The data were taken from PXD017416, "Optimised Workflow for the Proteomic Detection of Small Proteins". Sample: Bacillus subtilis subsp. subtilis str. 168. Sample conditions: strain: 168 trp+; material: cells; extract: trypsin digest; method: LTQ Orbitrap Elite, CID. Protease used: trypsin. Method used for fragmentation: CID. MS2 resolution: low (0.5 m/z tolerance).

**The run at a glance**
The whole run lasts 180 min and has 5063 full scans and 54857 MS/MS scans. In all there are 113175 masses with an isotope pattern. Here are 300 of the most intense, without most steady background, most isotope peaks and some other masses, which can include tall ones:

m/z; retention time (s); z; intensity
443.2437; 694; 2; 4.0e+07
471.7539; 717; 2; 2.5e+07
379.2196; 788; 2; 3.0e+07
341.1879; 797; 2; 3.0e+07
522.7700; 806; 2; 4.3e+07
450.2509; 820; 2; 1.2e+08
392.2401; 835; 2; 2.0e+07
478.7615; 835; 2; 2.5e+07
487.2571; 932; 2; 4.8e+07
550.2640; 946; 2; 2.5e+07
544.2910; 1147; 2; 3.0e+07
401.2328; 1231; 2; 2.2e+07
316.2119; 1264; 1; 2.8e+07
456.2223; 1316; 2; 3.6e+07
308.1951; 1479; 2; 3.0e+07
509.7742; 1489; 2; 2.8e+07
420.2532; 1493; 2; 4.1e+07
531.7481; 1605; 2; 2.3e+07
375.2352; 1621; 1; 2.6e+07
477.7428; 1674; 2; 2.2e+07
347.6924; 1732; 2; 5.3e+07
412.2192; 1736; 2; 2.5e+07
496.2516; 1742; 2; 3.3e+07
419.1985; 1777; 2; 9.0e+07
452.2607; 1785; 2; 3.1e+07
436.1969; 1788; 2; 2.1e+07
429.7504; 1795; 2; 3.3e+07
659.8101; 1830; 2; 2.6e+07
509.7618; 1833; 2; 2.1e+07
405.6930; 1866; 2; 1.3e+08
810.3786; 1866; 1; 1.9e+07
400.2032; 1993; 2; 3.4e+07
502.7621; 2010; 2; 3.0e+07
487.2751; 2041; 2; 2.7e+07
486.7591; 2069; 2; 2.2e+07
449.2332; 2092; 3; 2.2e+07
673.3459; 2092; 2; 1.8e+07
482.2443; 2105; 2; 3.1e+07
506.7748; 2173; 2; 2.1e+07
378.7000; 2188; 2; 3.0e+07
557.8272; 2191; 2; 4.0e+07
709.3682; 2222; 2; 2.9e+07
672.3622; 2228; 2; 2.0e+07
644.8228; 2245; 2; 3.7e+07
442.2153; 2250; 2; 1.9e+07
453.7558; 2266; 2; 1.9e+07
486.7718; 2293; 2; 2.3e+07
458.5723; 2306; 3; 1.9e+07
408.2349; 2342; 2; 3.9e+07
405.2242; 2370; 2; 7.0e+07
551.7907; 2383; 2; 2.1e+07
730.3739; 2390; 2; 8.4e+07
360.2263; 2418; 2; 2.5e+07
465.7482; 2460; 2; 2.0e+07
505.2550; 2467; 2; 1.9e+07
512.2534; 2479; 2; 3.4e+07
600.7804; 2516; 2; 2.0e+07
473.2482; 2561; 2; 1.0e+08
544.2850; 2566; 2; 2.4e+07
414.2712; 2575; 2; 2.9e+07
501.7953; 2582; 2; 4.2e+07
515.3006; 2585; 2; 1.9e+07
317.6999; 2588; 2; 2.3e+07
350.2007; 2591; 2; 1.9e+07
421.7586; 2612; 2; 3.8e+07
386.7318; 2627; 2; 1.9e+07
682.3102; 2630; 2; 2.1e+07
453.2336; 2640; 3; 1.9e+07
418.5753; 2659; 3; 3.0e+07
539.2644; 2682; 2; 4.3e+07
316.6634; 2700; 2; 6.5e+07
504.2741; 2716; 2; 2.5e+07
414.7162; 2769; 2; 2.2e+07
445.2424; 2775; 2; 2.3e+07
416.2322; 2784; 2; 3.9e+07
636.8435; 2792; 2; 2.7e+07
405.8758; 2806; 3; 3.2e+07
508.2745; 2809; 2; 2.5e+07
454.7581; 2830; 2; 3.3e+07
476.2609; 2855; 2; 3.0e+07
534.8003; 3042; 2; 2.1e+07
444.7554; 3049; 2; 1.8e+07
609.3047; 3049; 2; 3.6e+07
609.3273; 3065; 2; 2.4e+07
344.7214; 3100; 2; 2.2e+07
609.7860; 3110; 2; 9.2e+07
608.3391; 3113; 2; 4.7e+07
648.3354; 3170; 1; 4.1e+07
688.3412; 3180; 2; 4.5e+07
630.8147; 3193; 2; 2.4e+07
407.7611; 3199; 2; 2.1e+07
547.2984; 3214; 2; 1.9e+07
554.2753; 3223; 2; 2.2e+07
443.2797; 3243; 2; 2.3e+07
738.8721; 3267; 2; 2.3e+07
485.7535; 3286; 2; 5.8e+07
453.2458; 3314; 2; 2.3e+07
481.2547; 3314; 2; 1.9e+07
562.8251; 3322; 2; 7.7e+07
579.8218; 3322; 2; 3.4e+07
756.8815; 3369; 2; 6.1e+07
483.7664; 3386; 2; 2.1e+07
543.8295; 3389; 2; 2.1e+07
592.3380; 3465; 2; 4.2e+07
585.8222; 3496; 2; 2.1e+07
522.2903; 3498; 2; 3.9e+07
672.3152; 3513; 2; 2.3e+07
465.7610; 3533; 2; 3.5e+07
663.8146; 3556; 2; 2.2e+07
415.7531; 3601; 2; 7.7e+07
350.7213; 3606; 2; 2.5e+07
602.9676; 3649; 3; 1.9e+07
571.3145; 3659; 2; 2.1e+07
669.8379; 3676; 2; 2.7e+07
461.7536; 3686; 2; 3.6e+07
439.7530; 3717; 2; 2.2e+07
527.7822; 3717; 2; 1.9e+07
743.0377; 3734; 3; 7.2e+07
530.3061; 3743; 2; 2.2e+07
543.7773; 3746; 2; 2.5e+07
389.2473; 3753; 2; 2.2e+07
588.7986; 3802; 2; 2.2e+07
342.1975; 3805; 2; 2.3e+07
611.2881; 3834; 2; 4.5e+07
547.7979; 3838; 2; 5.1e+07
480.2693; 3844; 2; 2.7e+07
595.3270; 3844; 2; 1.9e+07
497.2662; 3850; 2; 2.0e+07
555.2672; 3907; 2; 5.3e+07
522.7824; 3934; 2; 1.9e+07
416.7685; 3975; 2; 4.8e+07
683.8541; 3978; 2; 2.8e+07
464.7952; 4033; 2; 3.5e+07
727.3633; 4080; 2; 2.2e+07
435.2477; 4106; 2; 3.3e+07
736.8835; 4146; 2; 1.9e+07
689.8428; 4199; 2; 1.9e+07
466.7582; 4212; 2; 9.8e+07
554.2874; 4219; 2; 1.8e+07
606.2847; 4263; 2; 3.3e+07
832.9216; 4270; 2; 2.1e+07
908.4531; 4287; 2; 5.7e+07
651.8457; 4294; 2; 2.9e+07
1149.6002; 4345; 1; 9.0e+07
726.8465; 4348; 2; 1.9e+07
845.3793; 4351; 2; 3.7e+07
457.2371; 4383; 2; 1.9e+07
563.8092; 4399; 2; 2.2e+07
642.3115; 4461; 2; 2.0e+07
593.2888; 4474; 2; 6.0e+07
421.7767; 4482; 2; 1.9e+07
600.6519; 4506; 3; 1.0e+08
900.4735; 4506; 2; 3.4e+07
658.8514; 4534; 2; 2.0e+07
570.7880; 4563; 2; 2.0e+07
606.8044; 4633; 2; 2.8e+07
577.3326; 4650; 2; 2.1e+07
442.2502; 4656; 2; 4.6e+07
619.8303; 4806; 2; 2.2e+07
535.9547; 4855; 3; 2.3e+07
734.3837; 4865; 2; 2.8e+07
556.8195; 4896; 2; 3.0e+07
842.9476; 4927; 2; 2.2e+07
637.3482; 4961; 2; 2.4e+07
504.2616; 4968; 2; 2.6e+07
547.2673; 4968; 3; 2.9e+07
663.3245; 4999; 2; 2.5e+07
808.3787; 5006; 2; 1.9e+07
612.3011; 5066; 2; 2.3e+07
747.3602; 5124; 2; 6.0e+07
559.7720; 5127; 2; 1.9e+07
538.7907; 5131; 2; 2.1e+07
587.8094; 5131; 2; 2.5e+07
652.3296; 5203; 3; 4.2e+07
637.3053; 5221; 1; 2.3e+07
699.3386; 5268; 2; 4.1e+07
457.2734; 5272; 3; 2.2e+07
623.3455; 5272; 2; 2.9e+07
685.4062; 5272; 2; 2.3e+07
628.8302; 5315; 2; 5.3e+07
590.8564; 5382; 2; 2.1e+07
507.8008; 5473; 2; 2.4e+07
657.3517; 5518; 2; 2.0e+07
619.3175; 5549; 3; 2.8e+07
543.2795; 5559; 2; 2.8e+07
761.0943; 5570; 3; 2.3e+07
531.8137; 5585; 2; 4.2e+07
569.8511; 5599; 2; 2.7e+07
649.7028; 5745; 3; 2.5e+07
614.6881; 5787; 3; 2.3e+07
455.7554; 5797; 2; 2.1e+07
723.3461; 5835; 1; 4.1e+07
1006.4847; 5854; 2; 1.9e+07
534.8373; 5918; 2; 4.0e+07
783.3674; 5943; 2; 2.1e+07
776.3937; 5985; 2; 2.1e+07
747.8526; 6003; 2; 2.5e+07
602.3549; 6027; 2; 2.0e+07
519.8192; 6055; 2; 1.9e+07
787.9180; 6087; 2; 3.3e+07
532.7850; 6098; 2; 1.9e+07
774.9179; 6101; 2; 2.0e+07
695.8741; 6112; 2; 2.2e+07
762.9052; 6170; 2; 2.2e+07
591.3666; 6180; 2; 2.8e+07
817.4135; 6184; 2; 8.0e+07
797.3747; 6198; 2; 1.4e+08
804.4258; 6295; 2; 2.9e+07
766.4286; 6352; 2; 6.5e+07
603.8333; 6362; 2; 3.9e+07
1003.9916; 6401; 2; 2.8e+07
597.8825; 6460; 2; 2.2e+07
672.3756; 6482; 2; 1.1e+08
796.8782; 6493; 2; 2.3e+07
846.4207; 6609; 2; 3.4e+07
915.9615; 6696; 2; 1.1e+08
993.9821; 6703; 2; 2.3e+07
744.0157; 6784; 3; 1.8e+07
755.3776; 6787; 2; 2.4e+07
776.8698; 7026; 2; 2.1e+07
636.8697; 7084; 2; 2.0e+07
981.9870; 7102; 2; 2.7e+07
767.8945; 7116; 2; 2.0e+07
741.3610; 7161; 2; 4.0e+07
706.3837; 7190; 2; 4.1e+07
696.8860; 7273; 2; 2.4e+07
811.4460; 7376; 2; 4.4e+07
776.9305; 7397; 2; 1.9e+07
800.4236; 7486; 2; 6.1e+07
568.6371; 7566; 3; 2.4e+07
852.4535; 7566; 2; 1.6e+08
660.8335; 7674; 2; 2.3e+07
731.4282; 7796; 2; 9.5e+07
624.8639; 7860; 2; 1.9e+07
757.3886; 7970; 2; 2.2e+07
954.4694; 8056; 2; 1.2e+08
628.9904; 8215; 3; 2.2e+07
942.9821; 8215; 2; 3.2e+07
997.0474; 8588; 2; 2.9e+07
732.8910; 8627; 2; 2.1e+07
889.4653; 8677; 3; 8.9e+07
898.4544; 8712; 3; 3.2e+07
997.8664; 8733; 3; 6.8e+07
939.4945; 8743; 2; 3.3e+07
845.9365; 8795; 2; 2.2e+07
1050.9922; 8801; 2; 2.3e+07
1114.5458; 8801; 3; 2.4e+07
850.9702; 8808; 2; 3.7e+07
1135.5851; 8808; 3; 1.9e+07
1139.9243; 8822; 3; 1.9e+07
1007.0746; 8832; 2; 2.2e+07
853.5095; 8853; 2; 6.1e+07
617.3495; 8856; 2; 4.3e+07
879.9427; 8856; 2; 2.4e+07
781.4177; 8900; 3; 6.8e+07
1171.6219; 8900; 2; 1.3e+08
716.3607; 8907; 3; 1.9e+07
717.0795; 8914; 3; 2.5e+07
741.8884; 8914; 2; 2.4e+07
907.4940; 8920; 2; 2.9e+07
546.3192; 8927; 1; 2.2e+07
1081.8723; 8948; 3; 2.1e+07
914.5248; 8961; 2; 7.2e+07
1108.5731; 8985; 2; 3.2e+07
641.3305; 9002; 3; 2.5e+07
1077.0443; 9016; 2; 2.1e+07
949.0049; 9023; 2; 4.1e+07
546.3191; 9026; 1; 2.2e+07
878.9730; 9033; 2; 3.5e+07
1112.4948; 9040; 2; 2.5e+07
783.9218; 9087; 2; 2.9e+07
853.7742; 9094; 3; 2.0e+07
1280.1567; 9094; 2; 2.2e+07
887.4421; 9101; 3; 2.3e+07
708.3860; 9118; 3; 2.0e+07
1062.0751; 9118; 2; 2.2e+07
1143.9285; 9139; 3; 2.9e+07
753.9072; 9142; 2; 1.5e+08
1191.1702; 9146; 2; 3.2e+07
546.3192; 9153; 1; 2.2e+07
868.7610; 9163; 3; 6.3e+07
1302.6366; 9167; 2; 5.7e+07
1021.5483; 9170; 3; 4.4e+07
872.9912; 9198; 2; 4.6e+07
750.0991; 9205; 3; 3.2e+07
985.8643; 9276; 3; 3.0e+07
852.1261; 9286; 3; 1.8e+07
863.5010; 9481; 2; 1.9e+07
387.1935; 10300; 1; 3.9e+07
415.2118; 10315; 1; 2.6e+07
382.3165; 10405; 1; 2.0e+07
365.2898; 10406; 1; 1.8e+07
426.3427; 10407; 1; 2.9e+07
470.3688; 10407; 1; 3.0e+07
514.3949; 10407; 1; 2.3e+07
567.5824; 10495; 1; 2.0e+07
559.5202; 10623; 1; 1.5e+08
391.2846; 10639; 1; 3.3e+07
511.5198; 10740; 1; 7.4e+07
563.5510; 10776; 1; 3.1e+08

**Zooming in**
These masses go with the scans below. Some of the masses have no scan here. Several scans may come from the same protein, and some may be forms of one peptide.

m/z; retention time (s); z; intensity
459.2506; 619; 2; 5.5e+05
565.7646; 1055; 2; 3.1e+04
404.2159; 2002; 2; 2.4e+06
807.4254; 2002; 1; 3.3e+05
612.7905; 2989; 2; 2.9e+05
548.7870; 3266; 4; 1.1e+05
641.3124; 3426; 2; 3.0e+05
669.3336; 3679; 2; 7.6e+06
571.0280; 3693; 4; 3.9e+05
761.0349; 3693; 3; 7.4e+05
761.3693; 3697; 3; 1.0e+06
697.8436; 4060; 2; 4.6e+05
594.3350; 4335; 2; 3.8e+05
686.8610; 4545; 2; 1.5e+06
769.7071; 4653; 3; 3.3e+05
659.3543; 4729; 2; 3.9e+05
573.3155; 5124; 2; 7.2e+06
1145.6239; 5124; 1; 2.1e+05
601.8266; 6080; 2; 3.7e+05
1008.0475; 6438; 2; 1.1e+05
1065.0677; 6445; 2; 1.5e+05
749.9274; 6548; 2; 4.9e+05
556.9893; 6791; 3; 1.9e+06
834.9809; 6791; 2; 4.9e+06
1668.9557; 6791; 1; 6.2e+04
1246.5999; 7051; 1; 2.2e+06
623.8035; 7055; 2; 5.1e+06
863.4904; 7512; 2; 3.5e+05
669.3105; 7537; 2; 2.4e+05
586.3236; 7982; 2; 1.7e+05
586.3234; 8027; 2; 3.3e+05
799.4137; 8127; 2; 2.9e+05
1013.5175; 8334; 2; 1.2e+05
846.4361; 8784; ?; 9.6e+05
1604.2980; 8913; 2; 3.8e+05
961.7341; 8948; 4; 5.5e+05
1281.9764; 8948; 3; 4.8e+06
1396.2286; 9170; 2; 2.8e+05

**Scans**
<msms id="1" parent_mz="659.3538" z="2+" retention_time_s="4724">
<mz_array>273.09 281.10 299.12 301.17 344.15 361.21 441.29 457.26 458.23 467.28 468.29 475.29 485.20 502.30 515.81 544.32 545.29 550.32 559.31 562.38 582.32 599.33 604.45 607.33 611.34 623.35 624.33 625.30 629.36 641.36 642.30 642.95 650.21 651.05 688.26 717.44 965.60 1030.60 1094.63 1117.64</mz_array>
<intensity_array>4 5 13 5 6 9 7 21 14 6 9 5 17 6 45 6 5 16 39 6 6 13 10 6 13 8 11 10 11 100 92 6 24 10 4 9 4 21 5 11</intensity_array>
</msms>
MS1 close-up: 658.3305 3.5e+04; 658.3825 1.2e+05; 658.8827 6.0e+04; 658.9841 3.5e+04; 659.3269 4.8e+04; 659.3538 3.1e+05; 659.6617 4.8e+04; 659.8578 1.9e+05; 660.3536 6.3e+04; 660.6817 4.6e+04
Suggested sequence: SLSPSELSSAIAR
Match confidence: fairly confident
Source protein: SPbeta prophage-derived uncharacterized protein YomK (yomK, O31974)
Annotation: y9++ at 467.28 | y10++ at 515.81 | y11-H2O++ at 550.32 | y11++ at 559.31 | y6 at 604.45 | parent-H2O++ at 650.21 | y7 at 717.44 | y10 at 1030.60 | y11 at 1117.64

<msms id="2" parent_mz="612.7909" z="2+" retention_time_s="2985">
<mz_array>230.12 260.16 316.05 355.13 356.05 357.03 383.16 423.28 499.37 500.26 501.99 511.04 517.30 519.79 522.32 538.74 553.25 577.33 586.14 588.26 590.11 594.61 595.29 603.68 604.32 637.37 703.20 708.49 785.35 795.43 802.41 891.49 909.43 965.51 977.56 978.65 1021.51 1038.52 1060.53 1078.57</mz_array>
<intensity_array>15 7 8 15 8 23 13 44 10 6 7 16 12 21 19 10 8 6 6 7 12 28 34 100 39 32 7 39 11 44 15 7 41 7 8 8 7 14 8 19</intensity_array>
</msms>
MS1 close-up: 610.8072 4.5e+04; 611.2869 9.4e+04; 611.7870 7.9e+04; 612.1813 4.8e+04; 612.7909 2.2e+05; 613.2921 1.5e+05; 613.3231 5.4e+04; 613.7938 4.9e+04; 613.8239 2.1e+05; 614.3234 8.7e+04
Suggested sequence: ADENSADVYLK
Match confidence: confident
Source protein: Cysteine synthase (cysK, P37887)
Annotation: y2 at 260.16 | b3 at 316.05 | y3 at 423.28 | b5 at 517.30 | y9++ at 519.79 | y4 at 522.32 | y10++ at 577.33 | b6 at 588.26 | parent-H2O++ at 603.68 | y5 at 637.37 | b7 at 703.20 | y6 at 708.49 | b8-NH3 at 785.35 | y7 at 795.43 | b8 at 802.41 | y8-H2O at 891.49 | y8 at 909.43 | b9 at 965.51 | y9-NH3 at 1021.51 | y9 at 1038.52 | b10-H2O at 1060.53 | b10 at 1078.57

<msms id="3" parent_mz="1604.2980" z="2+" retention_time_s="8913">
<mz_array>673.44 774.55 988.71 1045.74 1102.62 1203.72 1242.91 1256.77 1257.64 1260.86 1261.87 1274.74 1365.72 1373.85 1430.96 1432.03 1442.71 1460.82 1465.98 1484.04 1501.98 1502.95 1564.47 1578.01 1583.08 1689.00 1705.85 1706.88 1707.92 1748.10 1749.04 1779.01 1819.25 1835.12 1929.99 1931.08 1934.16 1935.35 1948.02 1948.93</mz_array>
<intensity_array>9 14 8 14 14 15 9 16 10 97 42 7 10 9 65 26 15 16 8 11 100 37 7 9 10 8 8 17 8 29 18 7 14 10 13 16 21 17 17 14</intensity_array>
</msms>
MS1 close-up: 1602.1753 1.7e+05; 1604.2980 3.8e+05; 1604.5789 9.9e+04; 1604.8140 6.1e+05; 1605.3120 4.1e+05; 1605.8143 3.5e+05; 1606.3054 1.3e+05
Suggested sequence: EIVEQFGDDQLDAFVAGIGTGGTITGAGEVLK
Match confidence: fairly confident
Source protein: Cysteine synthase (cysK, P37887)
Annotation: y7 at 673.44 | y8 at 774.55 | y10 at 988.71 | y11 at 1045.74 | y12 at 1102.62 | y13 at 1203.72 | b11-H2O at 1256.77 | y14 at 1260.86 | y14 isotope at 1261.87 | b11 at 1274.74 | y15 at 1373.85 | y16 at 1430.96 | y16 isotope at 1432.03 | b13-H2O at 1442.71 | b13 at 1460.82 | y17 at 1501.98 | y17 isotope at 1502.95 | y18-H2O at 1583.08 | b15-H2O at 1689.00 | b15 at 1706.88 | b15 isotope at 1707.92 | y19 at 1748.10 | y19 isotope at 1749.04 | y20 at 1819.25 | b17 at 1835.12 | b18-H2O at 1929.99 | y21 at 1934.16 | y21 isotope at 1935.35 | b18 at 1948.02 | b18 isotope at 1948.93

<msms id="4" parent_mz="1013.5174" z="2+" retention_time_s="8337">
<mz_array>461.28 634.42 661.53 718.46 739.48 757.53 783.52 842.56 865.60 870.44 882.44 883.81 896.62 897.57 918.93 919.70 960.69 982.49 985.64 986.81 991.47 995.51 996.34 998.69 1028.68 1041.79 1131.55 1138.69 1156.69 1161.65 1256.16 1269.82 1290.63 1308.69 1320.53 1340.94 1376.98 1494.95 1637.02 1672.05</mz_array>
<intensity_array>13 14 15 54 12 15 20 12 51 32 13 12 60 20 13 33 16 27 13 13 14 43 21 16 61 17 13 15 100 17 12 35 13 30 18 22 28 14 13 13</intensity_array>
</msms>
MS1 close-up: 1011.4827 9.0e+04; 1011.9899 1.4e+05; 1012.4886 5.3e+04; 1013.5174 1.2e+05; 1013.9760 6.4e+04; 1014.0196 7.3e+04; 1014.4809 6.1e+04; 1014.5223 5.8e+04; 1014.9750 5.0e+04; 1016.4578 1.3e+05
Suggested sequence: LQIDTDAIQYFGSLATNR
Match confidence: confident
Source protein: Putative triphosphatase YjbK (yjbK, O31609)
Annotation: y4 at 461.28 | y6 at 661.53 | y7 at 718.46 | b7-H2O at 739.48 | b7 at 757.53 | a8 at 842.56 | y8 at 865.60 | b8 at 870.44 | b9 at 998.69 | y9 at 1028.68 | y10-H2O at 1138.69 | y10 at 1156.69 | b10 at 1161.65 | y11 at 1269.82 | b11 at 1308.69 | y12 at 1340.94 | b15 at 1637.02 | y15 at 1672.05

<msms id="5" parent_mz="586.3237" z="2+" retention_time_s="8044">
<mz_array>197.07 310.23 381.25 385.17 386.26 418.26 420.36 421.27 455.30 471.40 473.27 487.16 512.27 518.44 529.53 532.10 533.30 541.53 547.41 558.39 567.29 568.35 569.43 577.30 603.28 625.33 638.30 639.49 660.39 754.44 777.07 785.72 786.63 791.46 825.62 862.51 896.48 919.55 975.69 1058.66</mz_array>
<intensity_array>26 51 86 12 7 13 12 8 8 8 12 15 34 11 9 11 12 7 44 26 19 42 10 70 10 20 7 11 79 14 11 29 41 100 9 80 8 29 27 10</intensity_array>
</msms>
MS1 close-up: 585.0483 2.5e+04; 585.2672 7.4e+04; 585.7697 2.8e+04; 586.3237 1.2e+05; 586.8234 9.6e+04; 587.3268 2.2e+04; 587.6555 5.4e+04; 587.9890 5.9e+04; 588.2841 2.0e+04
Suggested sequence: [+26.0157]-IGLAMIEAAEK
Match confidence: fairly confident
Source protein: Cysteine synthase (cysK, P37887)
Annotation: b2 at 197.07 | b3 at 310.23 | b4 at 381.25 | y4 at 418.26 | b5 at 512.27 | y5 at 547.41 | parent-H2O++ at 577.30 | b6 at 625.33 | y6 at 660.39 | b7 at 754.44 | y7 at 791.46 | b8 at 825.62 | y8 at 862.51 | b9 at 896.48 | y9 at 975.69

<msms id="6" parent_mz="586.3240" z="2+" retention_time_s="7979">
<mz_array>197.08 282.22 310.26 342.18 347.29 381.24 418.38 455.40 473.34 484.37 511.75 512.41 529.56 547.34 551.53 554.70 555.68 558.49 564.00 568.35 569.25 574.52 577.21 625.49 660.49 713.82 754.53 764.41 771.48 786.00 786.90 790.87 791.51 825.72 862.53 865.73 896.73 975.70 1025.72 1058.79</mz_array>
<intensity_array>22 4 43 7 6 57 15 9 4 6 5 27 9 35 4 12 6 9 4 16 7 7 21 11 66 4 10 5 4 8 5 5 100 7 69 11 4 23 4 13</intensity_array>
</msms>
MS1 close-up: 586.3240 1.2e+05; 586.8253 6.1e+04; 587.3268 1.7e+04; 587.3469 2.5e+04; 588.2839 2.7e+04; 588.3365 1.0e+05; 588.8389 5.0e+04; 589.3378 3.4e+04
The same precursor as scan 5. Shared peaks include scan 5's b8, b9, y4, y5, y6, y7, y8 and y9.
Suggested sequence: [+26.0157]-IGLAMIEAAEK
Match confidence: fairly confident
Source protein: Cysteine synthase (cysK, P37887)
Annotation: b2 at 197.08 | a3 at 282.22 | b3 at 310.26 | y3 at 347.29 | b4 at 381.24 | y4 at 418.38 | a5 at 484.37 | b5 at 512.41 | y5 at 547.34 | parent-H2O++ at 577.21 | b6 at 625.49 | y6 at 660.49 | b7 at 754.53 | y7 at 791.51 | b8 at 825.72 | y8 at 862.53 | b9 at 896.73 | y9 at 975.70 | b10 at 1025.72

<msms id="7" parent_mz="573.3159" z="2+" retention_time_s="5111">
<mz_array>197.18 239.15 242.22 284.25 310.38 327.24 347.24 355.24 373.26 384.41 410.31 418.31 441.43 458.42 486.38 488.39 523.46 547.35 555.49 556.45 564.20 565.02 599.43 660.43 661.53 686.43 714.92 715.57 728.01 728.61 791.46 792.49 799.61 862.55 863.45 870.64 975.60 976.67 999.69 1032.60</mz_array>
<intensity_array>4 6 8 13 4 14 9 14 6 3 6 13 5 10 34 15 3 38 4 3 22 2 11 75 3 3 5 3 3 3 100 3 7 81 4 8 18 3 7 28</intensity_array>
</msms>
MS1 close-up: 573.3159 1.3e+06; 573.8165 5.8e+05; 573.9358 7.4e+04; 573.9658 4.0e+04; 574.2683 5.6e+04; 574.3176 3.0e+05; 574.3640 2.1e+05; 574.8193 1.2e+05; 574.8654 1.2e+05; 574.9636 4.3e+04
Against scan 5, this peptide measures about 26.02 Da lighter. The peaks in common include that scan's y4, y5, y6, y7, y8 and y9. Shifted by that mass: scan 5's b3 to 284.25, b4 to 355.24, b5 to 486.38, b6 to 599.43, b7 to 728.61.
Suggested sequence: IGLAMIEAAEK
Match confidence: confident
Source protein: Cysteine synthase (cysK, P37887)
Annotation: b3 at 284.25 | a4 at 327.24 | y3 at 347.24 | b4 at 355.24 | y4 at 418.31 | a5 at 458.42 | b5 at 486.38 | y9++ at 488.39 | y5 at 547.35 | parent-H2O++ at 564.20 | b6 at 599.43 | y6 at 660.43 | y6 isotope at 661.53 | b7 at 728.61 | y7 at 791.46 | y7 isotope at 792.49 | b8 at 799.61 | y8 at 862.55 | y8 isotope at 863.45 | b9 at 870.64 | y9 at 975.60 | y9 isotope at 976.67 | b10 at 999.69 | y10 at 1032.60

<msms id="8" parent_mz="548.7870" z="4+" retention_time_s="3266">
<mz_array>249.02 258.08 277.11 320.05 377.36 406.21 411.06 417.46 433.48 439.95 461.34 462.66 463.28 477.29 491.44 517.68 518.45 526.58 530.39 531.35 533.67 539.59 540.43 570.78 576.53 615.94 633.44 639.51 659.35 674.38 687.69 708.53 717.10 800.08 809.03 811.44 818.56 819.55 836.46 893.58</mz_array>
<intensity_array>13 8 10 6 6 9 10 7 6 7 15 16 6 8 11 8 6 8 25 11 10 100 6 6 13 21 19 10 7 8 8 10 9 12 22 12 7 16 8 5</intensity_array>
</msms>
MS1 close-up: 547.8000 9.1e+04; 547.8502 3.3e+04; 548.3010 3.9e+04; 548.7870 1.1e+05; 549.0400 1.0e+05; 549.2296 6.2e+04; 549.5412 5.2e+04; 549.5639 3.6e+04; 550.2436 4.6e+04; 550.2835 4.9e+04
Suggested sequence: IYAVEPSDSPVLSGGKPGPH[+57.0215]K
Match confidence: doubtful
Other contenders: IYAVEPSDSPVLSGGK[+57.0215]PGPHK, doubtful
Too few site-determining ions to place the modification firmly.
Source protein: Cysteine synthase (cysK, P37887), if the peptide is right
Annotation, taking the likeliest candidate: a2 at 249.02 | b2 at 277.11 | a3 at 320.05 | y12+++ at 411.06 | y9++ at 461.34 | y4-H2O at 477.29 | y10++ at 517.68 | b10++ at 530.39 | y16+++ at 539.59 | b11-H2O++ at 570.78 | y12++ or y18+++ at 615.94 | y19+++ at 639.51 | y13++ at 659.35 | y14++ at 717.10 | y16-H2O++ at 800.08 | y16++ at 809.03

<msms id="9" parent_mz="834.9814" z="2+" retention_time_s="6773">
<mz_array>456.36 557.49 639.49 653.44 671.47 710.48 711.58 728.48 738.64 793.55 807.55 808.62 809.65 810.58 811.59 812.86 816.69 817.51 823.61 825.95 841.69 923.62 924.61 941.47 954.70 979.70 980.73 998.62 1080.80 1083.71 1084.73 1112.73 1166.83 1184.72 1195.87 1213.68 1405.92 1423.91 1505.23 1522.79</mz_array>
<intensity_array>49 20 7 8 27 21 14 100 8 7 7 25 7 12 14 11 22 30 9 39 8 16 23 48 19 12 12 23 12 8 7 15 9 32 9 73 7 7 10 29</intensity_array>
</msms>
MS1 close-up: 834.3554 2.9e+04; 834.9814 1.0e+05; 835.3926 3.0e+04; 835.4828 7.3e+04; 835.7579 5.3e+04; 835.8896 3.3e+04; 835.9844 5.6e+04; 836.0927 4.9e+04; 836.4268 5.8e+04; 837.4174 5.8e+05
Suggested sequence: VANSITELIGNTPIVK
Match confidence: confident
Source protein: Cysteine synthase (cysK, P37887)
Annotation: y4 at 456.36 | y5 at 557.49 | y6-H2O at 653.44 | y6 at 671.47 | y7-H2O at 710.48 | y7 at 728.48 | y8-H2O at 823.61 | parent-H2O++ at 825.95 | y8 at 841.69 | b9-H2O at 923.62 | b9-NH3 at 924.61 | b9 at 941.47 | y9 at 954.70 | b10 at 998.62 | y10 at 1083.71 | b11 at 1112.73 | y11 at 1184.72 | b12 at 1213.68 | b14-H2O at 1405.92 | b14 at 1423.91 | b15 at 1522.79

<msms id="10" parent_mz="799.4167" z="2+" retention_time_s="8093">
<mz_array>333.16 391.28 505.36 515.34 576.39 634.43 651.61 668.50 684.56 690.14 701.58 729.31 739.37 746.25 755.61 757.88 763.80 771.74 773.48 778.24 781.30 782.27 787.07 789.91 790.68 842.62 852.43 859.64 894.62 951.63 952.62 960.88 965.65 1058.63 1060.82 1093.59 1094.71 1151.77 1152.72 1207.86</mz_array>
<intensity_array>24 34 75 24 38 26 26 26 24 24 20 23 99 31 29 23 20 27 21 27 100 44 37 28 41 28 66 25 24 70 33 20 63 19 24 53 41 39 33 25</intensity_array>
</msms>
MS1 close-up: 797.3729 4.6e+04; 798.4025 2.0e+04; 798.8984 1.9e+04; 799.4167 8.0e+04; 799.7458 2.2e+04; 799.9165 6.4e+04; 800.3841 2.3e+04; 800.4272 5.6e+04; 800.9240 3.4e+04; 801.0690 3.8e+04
Suggested sequence: FNELEILYANPFK
Match confidence: confident
Source protein: Sodium, potassium, lithium and rubidium/H(+) antiporter (nhaK, O32212)
Annotation: y3 or b3 at 391.28 | y4 at 505.36 | y5 at 576.39 | b6-NH3 at 729.31 | y6 at 739.37 | b6 at 746.25 | parent-H2O++ at 790.68 | b7-NH3 at 842.62 | y7 at 852.43 | b7 at 859.64 | y8 at 965.65 | b9 at 1093.59 | y10 at 1207.86

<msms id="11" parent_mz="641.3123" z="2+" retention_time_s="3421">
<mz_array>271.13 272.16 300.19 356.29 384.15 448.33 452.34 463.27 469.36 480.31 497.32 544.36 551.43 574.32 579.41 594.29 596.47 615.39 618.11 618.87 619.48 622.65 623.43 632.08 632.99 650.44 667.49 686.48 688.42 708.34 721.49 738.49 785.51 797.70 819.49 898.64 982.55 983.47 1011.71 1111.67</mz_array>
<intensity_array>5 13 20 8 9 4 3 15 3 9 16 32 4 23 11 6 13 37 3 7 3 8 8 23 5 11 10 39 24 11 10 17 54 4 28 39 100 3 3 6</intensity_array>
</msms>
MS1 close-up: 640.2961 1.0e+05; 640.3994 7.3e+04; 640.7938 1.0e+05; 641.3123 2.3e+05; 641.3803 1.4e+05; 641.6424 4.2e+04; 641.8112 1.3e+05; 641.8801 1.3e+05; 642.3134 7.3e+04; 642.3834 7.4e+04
Suggested sequence: [+57.0215]-LEYMNPGSSVK
Match confidence: fairly confident
Source protein: Cysteine synthase (cysK, P37887)
Annotation: a2 at 272.16 | b2 at 300.19 | b3 at 463.27 | y6 at 574.32 | b4 at 594.29 | y7 at 688.42 | b5 at 708.34 | y8 at 819.49 | y9 at 982.55 | y9 isotope at 983.47 | y10 at 1111.67

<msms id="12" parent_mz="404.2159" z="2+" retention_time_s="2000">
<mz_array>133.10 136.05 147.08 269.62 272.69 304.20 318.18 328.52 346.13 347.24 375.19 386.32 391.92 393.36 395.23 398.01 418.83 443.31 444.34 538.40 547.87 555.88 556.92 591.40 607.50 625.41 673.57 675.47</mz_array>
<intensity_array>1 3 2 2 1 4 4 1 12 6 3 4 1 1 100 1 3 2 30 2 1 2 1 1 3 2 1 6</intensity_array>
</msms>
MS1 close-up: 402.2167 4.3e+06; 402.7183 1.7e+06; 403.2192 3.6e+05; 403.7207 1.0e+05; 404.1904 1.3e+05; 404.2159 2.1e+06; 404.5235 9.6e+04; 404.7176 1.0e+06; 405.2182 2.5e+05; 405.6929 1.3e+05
Suggested sequence: EAYPSIK
Match confidence: confident
Source protein: Cysteine synthase (cysK, P37887)
Annotation: imm. Y at 136.05 | y5++ at 304.20 | b3-H2O at 346.13 | parent-H2O++ at 395.23 | y4 at 444.34 | y5 at 607.50

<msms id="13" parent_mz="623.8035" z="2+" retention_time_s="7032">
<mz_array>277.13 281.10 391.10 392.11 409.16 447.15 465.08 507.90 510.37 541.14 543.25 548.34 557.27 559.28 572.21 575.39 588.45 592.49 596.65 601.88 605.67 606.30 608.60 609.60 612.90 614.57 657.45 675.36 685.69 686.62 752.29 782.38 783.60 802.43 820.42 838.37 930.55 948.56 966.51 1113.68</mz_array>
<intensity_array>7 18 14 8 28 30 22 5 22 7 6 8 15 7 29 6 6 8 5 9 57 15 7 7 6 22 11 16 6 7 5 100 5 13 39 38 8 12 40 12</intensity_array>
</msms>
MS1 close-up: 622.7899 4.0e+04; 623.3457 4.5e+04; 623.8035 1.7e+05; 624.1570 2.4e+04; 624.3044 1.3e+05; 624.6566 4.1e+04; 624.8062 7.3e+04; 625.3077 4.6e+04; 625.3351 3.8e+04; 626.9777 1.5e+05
Suggested sequence: YLSTPLYQFD
Match confidence: confident
Source protein: Cysteine synthase (cysK, P37887)
Annotation: b2 at 277.13 | y2 at 281.10 | y3-H2O at 391.10 | y3 at 409.16 | b4-H2O at 447.15 | b4 at 465.08 | y4 at 572.21 | parent-H2O++ at 614.57 | b6-H2O at 657.45 | b6 at 675.36 | y6 at 782.38 | b7-H2O at 820.42 | b7 at 838.37 | b8-H2O at 948.56 | b8 at 966.51 | b9 at 1113.68

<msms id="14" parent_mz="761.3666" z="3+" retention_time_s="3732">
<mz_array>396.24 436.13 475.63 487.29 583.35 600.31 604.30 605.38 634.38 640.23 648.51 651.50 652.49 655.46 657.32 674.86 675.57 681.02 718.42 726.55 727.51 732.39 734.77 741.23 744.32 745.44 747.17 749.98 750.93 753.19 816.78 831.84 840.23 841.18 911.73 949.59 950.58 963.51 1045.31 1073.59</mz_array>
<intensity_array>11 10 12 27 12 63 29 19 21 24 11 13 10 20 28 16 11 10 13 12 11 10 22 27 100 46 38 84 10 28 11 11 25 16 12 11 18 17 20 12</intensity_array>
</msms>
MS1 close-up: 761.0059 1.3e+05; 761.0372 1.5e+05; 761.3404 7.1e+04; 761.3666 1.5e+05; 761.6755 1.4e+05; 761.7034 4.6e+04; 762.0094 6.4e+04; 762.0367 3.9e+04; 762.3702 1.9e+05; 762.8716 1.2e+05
Suggested sequence: none found

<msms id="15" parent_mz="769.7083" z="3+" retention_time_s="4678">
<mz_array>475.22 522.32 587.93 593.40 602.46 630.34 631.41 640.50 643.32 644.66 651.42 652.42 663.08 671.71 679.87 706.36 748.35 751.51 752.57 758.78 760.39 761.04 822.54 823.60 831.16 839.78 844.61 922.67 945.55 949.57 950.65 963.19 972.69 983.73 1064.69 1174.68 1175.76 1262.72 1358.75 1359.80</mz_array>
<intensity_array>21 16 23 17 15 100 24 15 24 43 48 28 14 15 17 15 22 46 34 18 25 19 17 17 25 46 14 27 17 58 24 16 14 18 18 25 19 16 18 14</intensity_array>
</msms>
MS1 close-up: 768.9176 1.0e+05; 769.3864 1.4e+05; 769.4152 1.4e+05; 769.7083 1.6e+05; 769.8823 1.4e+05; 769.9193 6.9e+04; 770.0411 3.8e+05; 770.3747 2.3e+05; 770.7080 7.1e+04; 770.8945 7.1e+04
Suggested sequence: [+26.0157]-HGYFVPQQFNNPSNPEIHR
Match confidence: doubtful
Source protein: Cysteine synthase (cysK, P37887), if the peptide is right
Annotation: b5 at 630.34 | b5 isotope at 631.41 | y5 at 651.42 | y11++ at 663.08 | b11++ at 679.87 | y14++ at 839.78 | y8 at 949.57 | y8 isotope at 950.65 | b11 at 1358.75 | b11 isotope at 1359.80

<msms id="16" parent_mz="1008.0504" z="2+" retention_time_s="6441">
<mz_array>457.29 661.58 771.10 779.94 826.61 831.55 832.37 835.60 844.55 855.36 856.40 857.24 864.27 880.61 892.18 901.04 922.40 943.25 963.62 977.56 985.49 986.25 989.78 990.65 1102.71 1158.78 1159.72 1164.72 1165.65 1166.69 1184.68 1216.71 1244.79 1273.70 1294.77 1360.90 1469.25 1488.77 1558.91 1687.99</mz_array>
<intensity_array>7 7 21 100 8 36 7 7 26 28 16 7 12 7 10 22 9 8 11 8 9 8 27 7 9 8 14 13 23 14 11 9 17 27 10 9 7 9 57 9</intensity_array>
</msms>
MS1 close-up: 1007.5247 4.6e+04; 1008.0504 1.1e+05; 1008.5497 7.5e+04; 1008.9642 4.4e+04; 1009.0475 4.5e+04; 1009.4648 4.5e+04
Suggested sequence: TIIEPTSGNTGIGLAMVAAAK
Match confidence: fairly confident
Source protein: Cysteine synthase (cysK, P37887)
Annotation: b4 at 457.29 | y7 at 661.58 | y17-H2O++ at 771.10 | y17++ at 779.94 | y9 at 831.55 | y9 isotope at 832.37 | y18-H2O++ at 835.60 | y18++ at 844.55 | y19-H2O++ at 892.18 | y19++ at 901.04 | y12 at 1102.71 | b12 at 1184.68 | y13 at 1216.71 | y14 at 1273.70 | y15 at 1360.90 | y17 at 1558.91 | y18 at 1687.99

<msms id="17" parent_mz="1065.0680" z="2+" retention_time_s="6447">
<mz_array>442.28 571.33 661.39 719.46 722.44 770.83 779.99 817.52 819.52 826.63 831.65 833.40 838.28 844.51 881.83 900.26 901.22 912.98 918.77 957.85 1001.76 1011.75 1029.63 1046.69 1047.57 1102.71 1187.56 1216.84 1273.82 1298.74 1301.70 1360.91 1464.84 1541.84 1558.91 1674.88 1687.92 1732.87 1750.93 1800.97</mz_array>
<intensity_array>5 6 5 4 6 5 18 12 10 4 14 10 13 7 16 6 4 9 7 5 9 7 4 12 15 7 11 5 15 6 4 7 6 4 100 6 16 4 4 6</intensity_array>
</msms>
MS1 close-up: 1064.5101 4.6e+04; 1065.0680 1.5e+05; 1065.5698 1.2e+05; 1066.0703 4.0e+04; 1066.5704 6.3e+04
Against scan 16, this peptide measures about 114.04 Da heavier. The peaks in common include that scan's y12, y13, y14, y15, y17, y17++, y18 and y18++. Moved by the same mass, divided by the ion's charge: that scan's b4 to 571.33 (b5 here), b12 to 1298.74 (b13 here), y19++ to 957.85 (y20++ here).
Suggested sequence: NTIIEPTSGNTGIGLAMVAAAK
Match confidence: confident
Source protein: Cysteine synthase (cysK, P37887)
Annotation: b5 at 571.33 | y7 at 661.39 | y16-H2O++ at 722.44 | y17++ at 779.99 | y9 at 831.65 | b8-H2O at 838.28 | y18++ at 844.51 | y20++ at 957.85 | y11 at 1001.76 | y12 at 1102.71 | y13 at 1216.84 | y14 at 1273.82 | b13 at 1298.74 | y15 at 1360.91 | y17-NH3 at 1541.84 | y17 at 1558.91 | y18 at 1687.92 | y19 at 1800.97

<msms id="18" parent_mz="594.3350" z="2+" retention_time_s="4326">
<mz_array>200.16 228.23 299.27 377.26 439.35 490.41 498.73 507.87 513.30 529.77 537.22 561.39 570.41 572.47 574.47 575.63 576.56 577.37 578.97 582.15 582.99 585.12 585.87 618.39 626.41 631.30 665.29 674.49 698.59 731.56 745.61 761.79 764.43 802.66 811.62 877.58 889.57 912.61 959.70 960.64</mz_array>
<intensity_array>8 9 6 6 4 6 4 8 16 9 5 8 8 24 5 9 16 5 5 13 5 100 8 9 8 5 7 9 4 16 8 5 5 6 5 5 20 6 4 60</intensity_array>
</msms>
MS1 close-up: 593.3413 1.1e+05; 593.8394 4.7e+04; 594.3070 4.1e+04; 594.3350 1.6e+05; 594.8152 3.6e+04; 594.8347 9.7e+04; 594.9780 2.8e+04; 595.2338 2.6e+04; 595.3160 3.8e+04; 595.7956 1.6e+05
Suggested sequence: NIASALQLTEK
Match confidence: confident
Source protein: Putative triphosphatase YjbK (yjbK, O31609)
Annotation: a2 at 200.16 | b2 at 228.23 | b3 at 299.27 | y3 at 377.26 | b5-H2O at 439.35 | y4 at 490.41 | b6 at 570.41 | parent-H2O++ at 585.12 | y5 at 618.39 | b7 at 698.59 | y6 at 731.56 | y7 at 802.66 | b8 at 811.62 | y8 at 889.57 | b9 at 912.61 | y9 at 960.64

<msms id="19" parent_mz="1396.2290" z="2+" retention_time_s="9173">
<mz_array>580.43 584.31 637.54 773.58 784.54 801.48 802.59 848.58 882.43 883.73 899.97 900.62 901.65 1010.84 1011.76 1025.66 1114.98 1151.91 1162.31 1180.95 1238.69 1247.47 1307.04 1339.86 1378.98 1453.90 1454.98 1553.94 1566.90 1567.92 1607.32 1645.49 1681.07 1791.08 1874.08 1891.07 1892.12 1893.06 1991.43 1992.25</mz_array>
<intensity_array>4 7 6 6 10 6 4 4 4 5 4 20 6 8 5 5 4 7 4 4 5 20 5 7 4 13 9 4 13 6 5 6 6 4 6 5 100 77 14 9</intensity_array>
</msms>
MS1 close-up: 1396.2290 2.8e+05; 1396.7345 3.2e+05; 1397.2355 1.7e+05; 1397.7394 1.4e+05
Suggested sequence: no reliable match

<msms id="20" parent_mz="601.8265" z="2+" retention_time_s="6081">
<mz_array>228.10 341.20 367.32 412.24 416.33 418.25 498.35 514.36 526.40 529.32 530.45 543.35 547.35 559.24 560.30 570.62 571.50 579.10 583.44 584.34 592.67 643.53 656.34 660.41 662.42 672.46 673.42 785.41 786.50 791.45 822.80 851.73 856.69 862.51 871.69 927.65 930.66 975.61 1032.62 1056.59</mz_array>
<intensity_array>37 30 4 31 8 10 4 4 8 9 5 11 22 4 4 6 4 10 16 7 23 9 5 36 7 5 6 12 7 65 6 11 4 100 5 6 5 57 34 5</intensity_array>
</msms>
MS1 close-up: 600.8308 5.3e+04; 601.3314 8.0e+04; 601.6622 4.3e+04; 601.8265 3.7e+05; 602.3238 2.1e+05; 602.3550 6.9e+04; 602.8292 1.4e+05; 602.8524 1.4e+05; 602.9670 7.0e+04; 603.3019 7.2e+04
Against scan 7, the neutral mass is about 57.02 Da heavier. The peaks in common include scan 7's y4, y5, y6, y7, y8, y9 and y10. Moved by the same mass: that scan's b3 to 341.20, b4 to 412.24, b5 to 543.35, b6 to 656.34, b7 to 785.41.
Suggested sequence: [+57.0215]-IGLAMIEAAEK
Match confidence: fairly confident
Source protein: Cysteine synthase (cysK, P37887)
Annotation: b2 at 228.10 | b3 at 341.20 | b4 at 412.24 | y4 at 418.25 | y5-H2O at 529.32 | b5 at 543.35 | y5 at 547.35 | parent-H2O++ at 592.67 | b6 at 656.34 | y6 at 660.41 | b7 at 785.41 | b7 isotope at 786.50 | y7 at 791.45 | b8 at 856.69 | y8 at 862.51 | b9 at 927.65 | y9 at 975.61 | y10 at 1032.62 | b10 at 1056.59

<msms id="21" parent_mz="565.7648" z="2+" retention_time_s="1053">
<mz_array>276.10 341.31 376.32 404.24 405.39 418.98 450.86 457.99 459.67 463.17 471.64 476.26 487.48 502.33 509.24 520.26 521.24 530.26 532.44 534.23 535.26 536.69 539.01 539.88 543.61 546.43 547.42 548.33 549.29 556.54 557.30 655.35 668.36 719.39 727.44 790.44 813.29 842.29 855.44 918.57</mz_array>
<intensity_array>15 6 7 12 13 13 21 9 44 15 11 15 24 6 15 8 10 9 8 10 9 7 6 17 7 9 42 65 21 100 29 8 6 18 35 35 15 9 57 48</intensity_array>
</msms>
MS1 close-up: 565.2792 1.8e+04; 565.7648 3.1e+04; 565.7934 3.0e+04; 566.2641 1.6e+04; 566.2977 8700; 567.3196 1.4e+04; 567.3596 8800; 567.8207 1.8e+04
Suggested sequence: FQQYTSSNR
Match confidence: confident
Source protein: Sodium, potassium, lithium and rubidium/H(+) antiporter (nhaK, O32212)
Annotation: b2 at 276.10 | b3 at 404.24 | y4 at 463.17 | parent-H2O++ at 556.54 | b5 at 668.36 | y6 at 727.44 | b7 at 842.29 | y7 at 855.44

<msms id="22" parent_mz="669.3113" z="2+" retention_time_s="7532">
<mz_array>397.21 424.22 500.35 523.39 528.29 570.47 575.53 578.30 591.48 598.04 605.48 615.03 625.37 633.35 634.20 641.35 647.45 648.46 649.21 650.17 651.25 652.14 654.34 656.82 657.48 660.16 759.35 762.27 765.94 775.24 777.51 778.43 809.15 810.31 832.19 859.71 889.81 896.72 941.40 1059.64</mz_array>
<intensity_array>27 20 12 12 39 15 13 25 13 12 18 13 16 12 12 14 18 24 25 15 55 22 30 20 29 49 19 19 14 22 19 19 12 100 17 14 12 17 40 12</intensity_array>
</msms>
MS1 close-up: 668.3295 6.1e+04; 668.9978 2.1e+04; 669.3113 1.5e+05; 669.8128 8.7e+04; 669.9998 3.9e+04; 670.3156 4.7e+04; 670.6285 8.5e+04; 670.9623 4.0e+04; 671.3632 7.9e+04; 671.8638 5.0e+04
Suggested sequence: AILVMPDTMSME
Match confidence: leaning
Source protein: Cysteine synthase (cysK, P37887), if the peptide is right
Annotation: b4 at 397.21 | a5 at 500.35 | b5 at 528.29 | b6 at 625.37 | parent-H2O++ at 660.16 | y7 at 810.31 | y8 at 941.40 | b10 at 1059.64

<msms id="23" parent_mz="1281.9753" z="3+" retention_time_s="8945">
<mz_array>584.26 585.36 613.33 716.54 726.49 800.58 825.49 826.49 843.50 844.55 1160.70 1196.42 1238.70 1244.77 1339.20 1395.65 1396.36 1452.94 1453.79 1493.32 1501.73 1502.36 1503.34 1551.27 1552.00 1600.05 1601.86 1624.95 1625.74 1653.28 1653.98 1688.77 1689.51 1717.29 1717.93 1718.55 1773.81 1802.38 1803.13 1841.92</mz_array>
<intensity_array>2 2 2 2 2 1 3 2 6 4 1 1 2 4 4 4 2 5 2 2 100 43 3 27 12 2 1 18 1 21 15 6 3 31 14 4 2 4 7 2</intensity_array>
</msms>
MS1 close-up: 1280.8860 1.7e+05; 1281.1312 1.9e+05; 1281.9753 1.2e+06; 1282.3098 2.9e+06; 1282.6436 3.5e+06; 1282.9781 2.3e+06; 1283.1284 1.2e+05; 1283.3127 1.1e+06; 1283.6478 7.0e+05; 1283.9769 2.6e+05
Suggested sequence: IQGIGAGFVPDILNTEVYDEIFPVKNEEAFEYAR
Match confidence: fairly confident
Source protein: Cysteine synthase (cysK, P37887)
Annotation: a8 at 716.54 | b9-H2O at 825.49 | b9 at 843.50 | b9 isotope at 844.55 | y28++ at 1653.28 | b30++ at 1653.98 | y29++ at 1688.77 | y30++ at 1717.29 | b31++ at 1717.93 | y32++ at 1802.38 | y15 at 1841.92

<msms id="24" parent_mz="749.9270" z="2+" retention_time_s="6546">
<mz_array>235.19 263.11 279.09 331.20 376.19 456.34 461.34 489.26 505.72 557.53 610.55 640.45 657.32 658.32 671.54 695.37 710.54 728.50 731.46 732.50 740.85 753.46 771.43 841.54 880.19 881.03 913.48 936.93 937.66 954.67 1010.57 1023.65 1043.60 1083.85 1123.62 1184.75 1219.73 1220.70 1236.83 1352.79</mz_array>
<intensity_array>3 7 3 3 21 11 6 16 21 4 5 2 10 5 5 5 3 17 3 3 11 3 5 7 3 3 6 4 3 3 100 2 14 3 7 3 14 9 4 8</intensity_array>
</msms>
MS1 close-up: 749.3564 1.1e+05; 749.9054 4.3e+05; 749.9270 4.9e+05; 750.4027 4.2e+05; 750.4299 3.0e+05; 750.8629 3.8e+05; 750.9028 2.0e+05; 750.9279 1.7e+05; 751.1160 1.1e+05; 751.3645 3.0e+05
Relative to scan 9, this peptide measures about 170.11 Da lighter. Shared peaks include that scan's y4, y5, y6, y7, y8, y9 and y11. Moved by the same mass: that scan's b9 to 771.43 (b7 here), b12 to 1043.60 (b10 here), b15 to 1352.79 (b13 here).
Suggested sequence: NSITELIGNTPIVK
Match confidence: confident
Source protein: Cysteine synthase (cysK, P37887)
Annotation: y4 at 456.34 | y5 at 557.53 | y6 at 671.54 | y7-H2O at 710.54 | y7 at 728.50 | parent-H2O++ at 740.85 | b7-H2O at 753.46 | b7 at 771.43 | y8 at 841.54 | y9-NH3 at 937.66 | y9 at 954.67 | b10 at 1043.60 | b11-NH3 at 1123.62 | y11 at 1184.75 | b12-NH3 at 1236.83 | b13 at 1352.79

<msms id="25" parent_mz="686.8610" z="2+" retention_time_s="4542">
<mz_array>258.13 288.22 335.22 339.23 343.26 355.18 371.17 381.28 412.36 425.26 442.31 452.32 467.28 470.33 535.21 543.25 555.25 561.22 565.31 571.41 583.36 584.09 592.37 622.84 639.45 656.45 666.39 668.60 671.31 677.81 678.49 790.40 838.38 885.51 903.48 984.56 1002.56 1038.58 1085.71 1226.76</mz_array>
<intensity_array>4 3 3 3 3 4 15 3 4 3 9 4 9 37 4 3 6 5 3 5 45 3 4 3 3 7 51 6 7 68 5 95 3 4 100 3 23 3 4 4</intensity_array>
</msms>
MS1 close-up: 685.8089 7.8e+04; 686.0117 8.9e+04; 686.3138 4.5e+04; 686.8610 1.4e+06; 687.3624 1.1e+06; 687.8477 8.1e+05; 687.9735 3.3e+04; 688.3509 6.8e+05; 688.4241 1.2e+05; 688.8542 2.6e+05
Suggested sequence: GAELVLTPGAEGMK
Match confidence: confident
Source protein: Cysteine synthase (cysK, P37887)
Annotation: b3 at 258.13 | y3 at 335.22 | a4 at 343.26 | b4 at 371.17 | a5 at 442.31 | b5 at 470.33 | y5 at 535.21 | b6-H2O at 565.31 | b6 at 583.36 | y6 at 592.37 | y12++ at 622.84 | a7 at 656.45 | b7-H2O at 666.39 | y7-H2O at 671.31 | parent-H2O++ at 677.81 | y8 at 790.40 | b9 at 838.38 | y9-H2O at 885.51 | y9 at 903.48 | y10-H2O at 984.56 | y10 at 1002.56 | b11 at 1038.58

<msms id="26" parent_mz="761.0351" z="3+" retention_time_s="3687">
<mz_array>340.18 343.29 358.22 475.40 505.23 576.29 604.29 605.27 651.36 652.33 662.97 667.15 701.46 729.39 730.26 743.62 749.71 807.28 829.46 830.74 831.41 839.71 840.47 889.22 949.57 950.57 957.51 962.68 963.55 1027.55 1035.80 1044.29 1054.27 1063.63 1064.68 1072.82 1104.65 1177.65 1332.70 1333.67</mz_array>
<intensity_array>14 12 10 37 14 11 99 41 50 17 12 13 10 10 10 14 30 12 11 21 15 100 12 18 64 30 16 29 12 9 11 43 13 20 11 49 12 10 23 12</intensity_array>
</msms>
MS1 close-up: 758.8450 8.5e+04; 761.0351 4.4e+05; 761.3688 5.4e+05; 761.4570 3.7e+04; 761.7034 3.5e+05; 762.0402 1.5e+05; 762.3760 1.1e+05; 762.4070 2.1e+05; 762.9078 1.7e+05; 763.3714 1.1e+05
Suggested sequence: HGYFVPQQFNNPSNPEIHR
Match confidence: confident
Source protein: Cysteine synthase (cysK, P37887)
Annotation: b3-H2O at 340.18 | b3 at 358.22 | y8++ at 475.40 | b4 at 505.23 | a5 at 576.29 | b5 at 604.29 | b5 isotope at 605.27 | y5 at 651.36 | y5 isotope at 652.33 | y11++ at 662.97 | b11++ at 667.15 | b6 at 701.46 | b7 at 829.46 | y14++ at 839.71 | y15++ at 889.22 | y8 at 949.57 | y8 isotope at 950.57 | b8 at 957.51 | y16++ at 962.68 | y17++ at 1044.29 | b18++ at 1054.27 | y9 at 1063.63 | y9 isotope at 1064.68 | y18++ at 1072.82 | b9 at 1104.65 | y10 at 1177.65 | b11 at 1332.70 | b11 isotope at 1333.67

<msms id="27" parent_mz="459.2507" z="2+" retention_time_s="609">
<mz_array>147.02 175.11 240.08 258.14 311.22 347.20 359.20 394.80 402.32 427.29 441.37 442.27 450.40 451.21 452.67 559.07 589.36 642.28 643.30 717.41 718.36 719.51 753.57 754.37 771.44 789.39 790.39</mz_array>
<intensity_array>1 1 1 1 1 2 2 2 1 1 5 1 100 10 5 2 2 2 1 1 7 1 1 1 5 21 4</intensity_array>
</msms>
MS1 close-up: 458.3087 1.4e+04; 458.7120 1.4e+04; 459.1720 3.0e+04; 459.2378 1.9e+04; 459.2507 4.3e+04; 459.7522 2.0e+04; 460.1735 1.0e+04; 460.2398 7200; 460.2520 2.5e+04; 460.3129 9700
Suggested sequence: KAEELAEK
Match confidence: confident
Source protein: Cysteine synthase (cysK, P37887)
Annotation: y3 at 347.20 | b4-NH3 at 441.37 | parent-H2O++ at 450.40 | y6 at 718.36 | y6 isotope at 719.51 | y7 at 789.39 | y7 isotope at 790.39

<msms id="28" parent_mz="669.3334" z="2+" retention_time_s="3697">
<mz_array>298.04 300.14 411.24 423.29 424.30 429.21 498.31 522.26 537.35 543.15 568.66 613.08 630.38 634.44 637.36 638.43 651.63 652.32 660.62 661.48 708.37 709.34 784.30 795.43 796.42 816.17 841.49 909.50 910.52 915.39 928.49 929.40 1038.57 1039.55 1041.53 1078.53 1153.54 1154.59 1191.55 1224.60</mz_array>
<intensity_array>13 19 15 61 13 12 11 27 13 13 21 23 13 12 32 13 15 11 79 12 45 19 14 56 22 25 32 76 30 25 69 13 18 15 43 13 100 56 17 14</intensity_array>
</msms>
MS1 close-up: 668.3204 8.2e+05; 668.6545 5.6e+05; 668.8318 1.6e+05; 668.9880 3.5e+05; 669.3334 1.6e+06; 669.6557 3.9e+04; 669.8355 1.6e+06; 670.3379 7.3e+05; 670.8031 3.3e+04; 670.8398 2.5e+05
Against scan 2, the neutral mass is about 113.09 Da heavier. Recurring here: that scan's y3, y4, y5, y6, y7, y8 and y9. Moved by the same mass: that scan's b3 to 429.21 (b4 here), b5 to 630.38 (b6 here), b8 to 915.39 (b9 here), b9 to 1078.53 (b10 here), b10 to 1191.55 (b11 here).
Suggested sequence: LADENSADVYLK
Match confidence: confident
Source protein: Cysteine synthase (cysK, P37887)
Annotation: b3 at 300.14 | b4-H2O at 411.24 | y3 at 423.29 | y3 isotope at 424.30 | b4 at 429.21 | y4 at 522.26 | b5 at 543.15 | y11++ at 613.08 | b6 at 630.38 | y5 at 637.36 | y5 isotope at 638.43 | parent-H2O++ at 660.62 | y6 at 708.37 | y6 isotope at 709.34 | y7 at 795.43 | y7 isotope at 796.42 | y8 at 909.50 | y8 isotope at 910.52 | b9 at 915.39 | y9 at 1038.57 | y9 isotope at 1039.55 | b10 at 1078.53 | y10 at 1153.54 | y10 isotope at 1154.59 | b11 at 1191.55 | y11 at 1224.60

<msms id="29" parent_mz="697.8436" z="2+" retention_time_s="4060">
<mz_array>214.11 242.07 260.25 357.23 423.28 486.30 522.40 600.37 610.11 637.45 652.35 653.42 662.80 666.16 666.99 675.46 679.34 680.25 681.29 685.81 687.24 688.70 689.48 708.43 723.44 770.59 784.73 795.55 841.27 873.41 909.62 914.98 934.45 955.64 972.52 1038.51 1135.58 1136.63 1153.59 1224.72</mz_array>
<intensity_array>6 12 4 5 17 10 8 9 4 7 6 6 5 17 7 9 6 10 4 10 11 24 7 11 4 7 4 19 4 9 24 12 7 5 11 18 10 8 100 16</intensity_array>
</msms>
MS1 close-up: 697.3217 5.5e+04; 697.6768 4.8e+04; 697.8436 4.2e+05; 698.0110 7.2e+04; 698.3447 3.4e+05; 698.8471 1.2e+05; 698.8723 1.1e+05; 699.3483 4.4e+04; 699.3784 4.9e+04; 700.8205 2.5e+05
Against scan 28, the neutral mass is about 57.02 Da heavier. Shared peaks include that scan's y4, y5, y6, y7, y8, y9, y10 and y11. Moved by the same mass: that scan's b3 to 357.23, b4 to 486.30, b5 to 600.37, b6 to 687.24, b9 to 972.52.
Suggested sequence: [+57.0215]-LADENSADVYLK
Match confidence: fairly confident
Source protein: Cysteine synthase (cysK, P37887)
Annotation: a2 at 214.11 | y2 at 260.25 | b3 at 357.23 | y3 at 423.28 | b4 at 486.30 | y4 at 522.40 | b5 at 600.37 | y5 at 637.45 | b6 at 687.24 | parent-H2O++ at 688.70 | y6 at 708.43 | y7 at 795.55 | b8 at 873.41 | y8 at 909.62 | b9 at 972.52 | y9 at 1038.51 | b10 at 1135.58 | y10 at 1153.59 | y11 at 1224.72

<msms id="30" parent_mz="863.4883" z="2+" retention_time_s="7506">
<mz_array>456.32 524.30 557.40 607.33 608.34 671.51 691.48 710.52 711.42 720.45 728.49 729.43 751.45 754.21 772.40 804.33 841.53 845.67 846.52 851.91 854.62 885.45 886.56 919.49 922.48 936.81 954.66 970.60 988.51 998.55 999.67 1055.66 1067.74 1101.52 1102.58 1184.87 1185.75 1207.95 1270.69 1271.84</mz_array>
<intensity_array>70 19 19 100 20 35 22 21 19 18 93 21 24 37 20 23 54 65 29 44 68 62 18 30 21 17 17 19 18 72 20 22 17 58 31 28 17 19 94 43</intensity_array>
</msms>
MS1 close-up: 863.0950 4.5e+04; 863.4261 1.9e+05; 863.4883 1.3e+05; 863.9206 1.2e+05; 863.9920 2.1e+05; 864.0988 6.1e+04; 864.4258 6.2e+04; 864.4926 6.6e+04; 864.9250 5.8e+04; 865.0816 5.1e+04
Suggested sequence: [+57.0215]-VANSITELIGNTPIVK
Match confidence: tentative
Source protein: Cysteine synthase (cysK, P37887), if the peptide is right
Annotation: y4 at 456.32 | b5-H2O at 524.30 | y5 at 557.40 | y6 at 671.51 | y7-H2O at 710.52 | y7 at 728.49 | y7 isotope at 729.43 | b7 at 772.40 | y8 at 841.53 | parent-H2O++ at 854.62 | b8 at 885.45 | b8 isotope at 886.56 | y9 at 954.66 | a9 at 970.60 | b9 at 998.55 | b9 isotope at 999.67 | b10 at 1055.66 | b12 at 1270.69 | b12 isotope at 1271.84

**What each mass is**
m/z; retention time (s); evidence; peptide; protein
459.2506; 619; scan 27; KAEELAEK; cysK
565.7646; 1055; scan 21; FQQYTSSNR; nhaK
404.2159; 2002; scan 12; EAYPSIK; cysK
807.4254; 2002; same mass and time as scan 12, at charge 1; EAYPSIK; cysK
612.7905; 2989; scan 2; ADENSADVYLK; cysK
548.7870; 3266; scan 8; IYAVEPSDSPVLSGGKPGPH[+57.0215]K (only a guess); cysK, if the peptide is right
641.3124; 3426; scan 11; [+57.0215]-LEYMNPGSSVK; cysK
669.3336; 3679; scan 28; LADENSADVYLK; cysK
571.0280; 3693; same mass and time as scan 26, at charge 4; HGYFVPQQFNNPSNPEIHR; cysK
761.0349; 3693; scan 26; HGYFVPQQFNNPSNPEIHR; cysK
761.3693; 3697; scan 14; unlabelled; -
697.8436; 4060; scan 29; [+57.0215]-LADENSADVYLK; cysK
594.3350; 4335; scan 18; NIASALQLTEK; yjbK
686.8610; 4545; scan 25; GAELVLTPGAEGMK; cysK
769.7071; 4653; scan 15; [+26.0157]-HGYFVPQQFNNPSNPEIHR (only a guess); cysK, if the peptide is right
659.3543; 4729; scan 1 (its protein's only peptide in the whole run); SLSPSELSSAIAR; yomK (rests on one peptide)
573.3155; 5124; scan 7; IGLAMIEAAEK; cysK
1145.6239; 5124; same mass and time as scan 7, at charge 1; IGLAMIEAAEK; cysK
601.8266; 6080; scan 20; [+57.0215]-IGLAMIEAAEK; cysK
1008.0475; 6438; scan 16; TIIEPTSGNTGIGLAMVAAAK; cysK
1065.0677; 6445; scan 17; NTIIEPTSGNTGIGLAMVAAAK; cysK
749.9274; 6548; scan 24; NSITELIGNTPIVK; cysK
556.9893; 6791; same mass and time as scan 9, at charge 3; VANSITELIGNTPIVK; cysK
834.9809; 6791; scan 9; VANSITELIGNTPIVK; cysK
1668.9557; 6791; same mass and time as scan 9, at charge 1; VANSITELIGNTPIVK; cysK
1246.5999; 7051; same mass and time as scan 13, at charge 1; YLSTPLYQFD; cysK
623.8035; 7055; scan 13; YLSTPLYQFD; cysK
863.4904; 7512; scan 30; [+57.0215]-VANSITELIGNTPIVK (only a guess); cysK, if the peptide is right
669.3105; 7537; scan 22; AILVMPDTMSME (uncertain); cysK, if the peptide is right
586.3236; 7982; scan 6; [+26.0157]-IGLAMIEAAEK; cysK
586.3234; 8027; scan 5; [+26.0157]-IGLAMIEAAEK; cysK
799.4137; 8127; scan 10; FNELEILYANPFK; nhaK
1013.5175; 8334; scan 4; LQIDTDAIQYFGSLATNR; yjbK
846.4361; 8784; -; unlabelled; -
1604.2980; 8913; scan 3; EIVEQFGDDQLDAFVAGIGTGGTITGAGEVLK; cysK
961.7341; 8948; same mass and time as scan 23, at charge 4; IQGIGAGFVPDILNTEVYDEIFPVKNEEAFEYAR; cysK
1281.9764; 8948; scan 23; IQGIGAGFVPDILNTEVYDEIFPVKNEEAFEYAR; cysK
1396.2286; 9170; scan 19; unlabelled; -

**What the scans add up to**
- Scans 2, 3, 5, 6, 7, 9, 11, 12, 13, 16, 17, 20, 23, 24, 25, 26, 27, 28 and 29: 15 peptides of Cysteine synthase (cysK, P37887). These scans cover residues 4-19, 23-45, 48-58, 66-87, 111-124, 129-155, 161-199, 221-254 and 299-308 of its 308 residues. Scans 8, 15, 22 and 30 may belong here too.
- Scans 4 and 18: 2 peptides of Putative triphosphatase YjbK (yjbK, O31609). These scans cover residues 20-30 and 105-122 of its 190 residues.
- Scans 10 and 21: 2 peptides of Sodium, potassium, lithium and rubidium/H(+) antiporter (nhaK, O32212). These scans cover residues 469-477 and 518-530 of its 670 residues.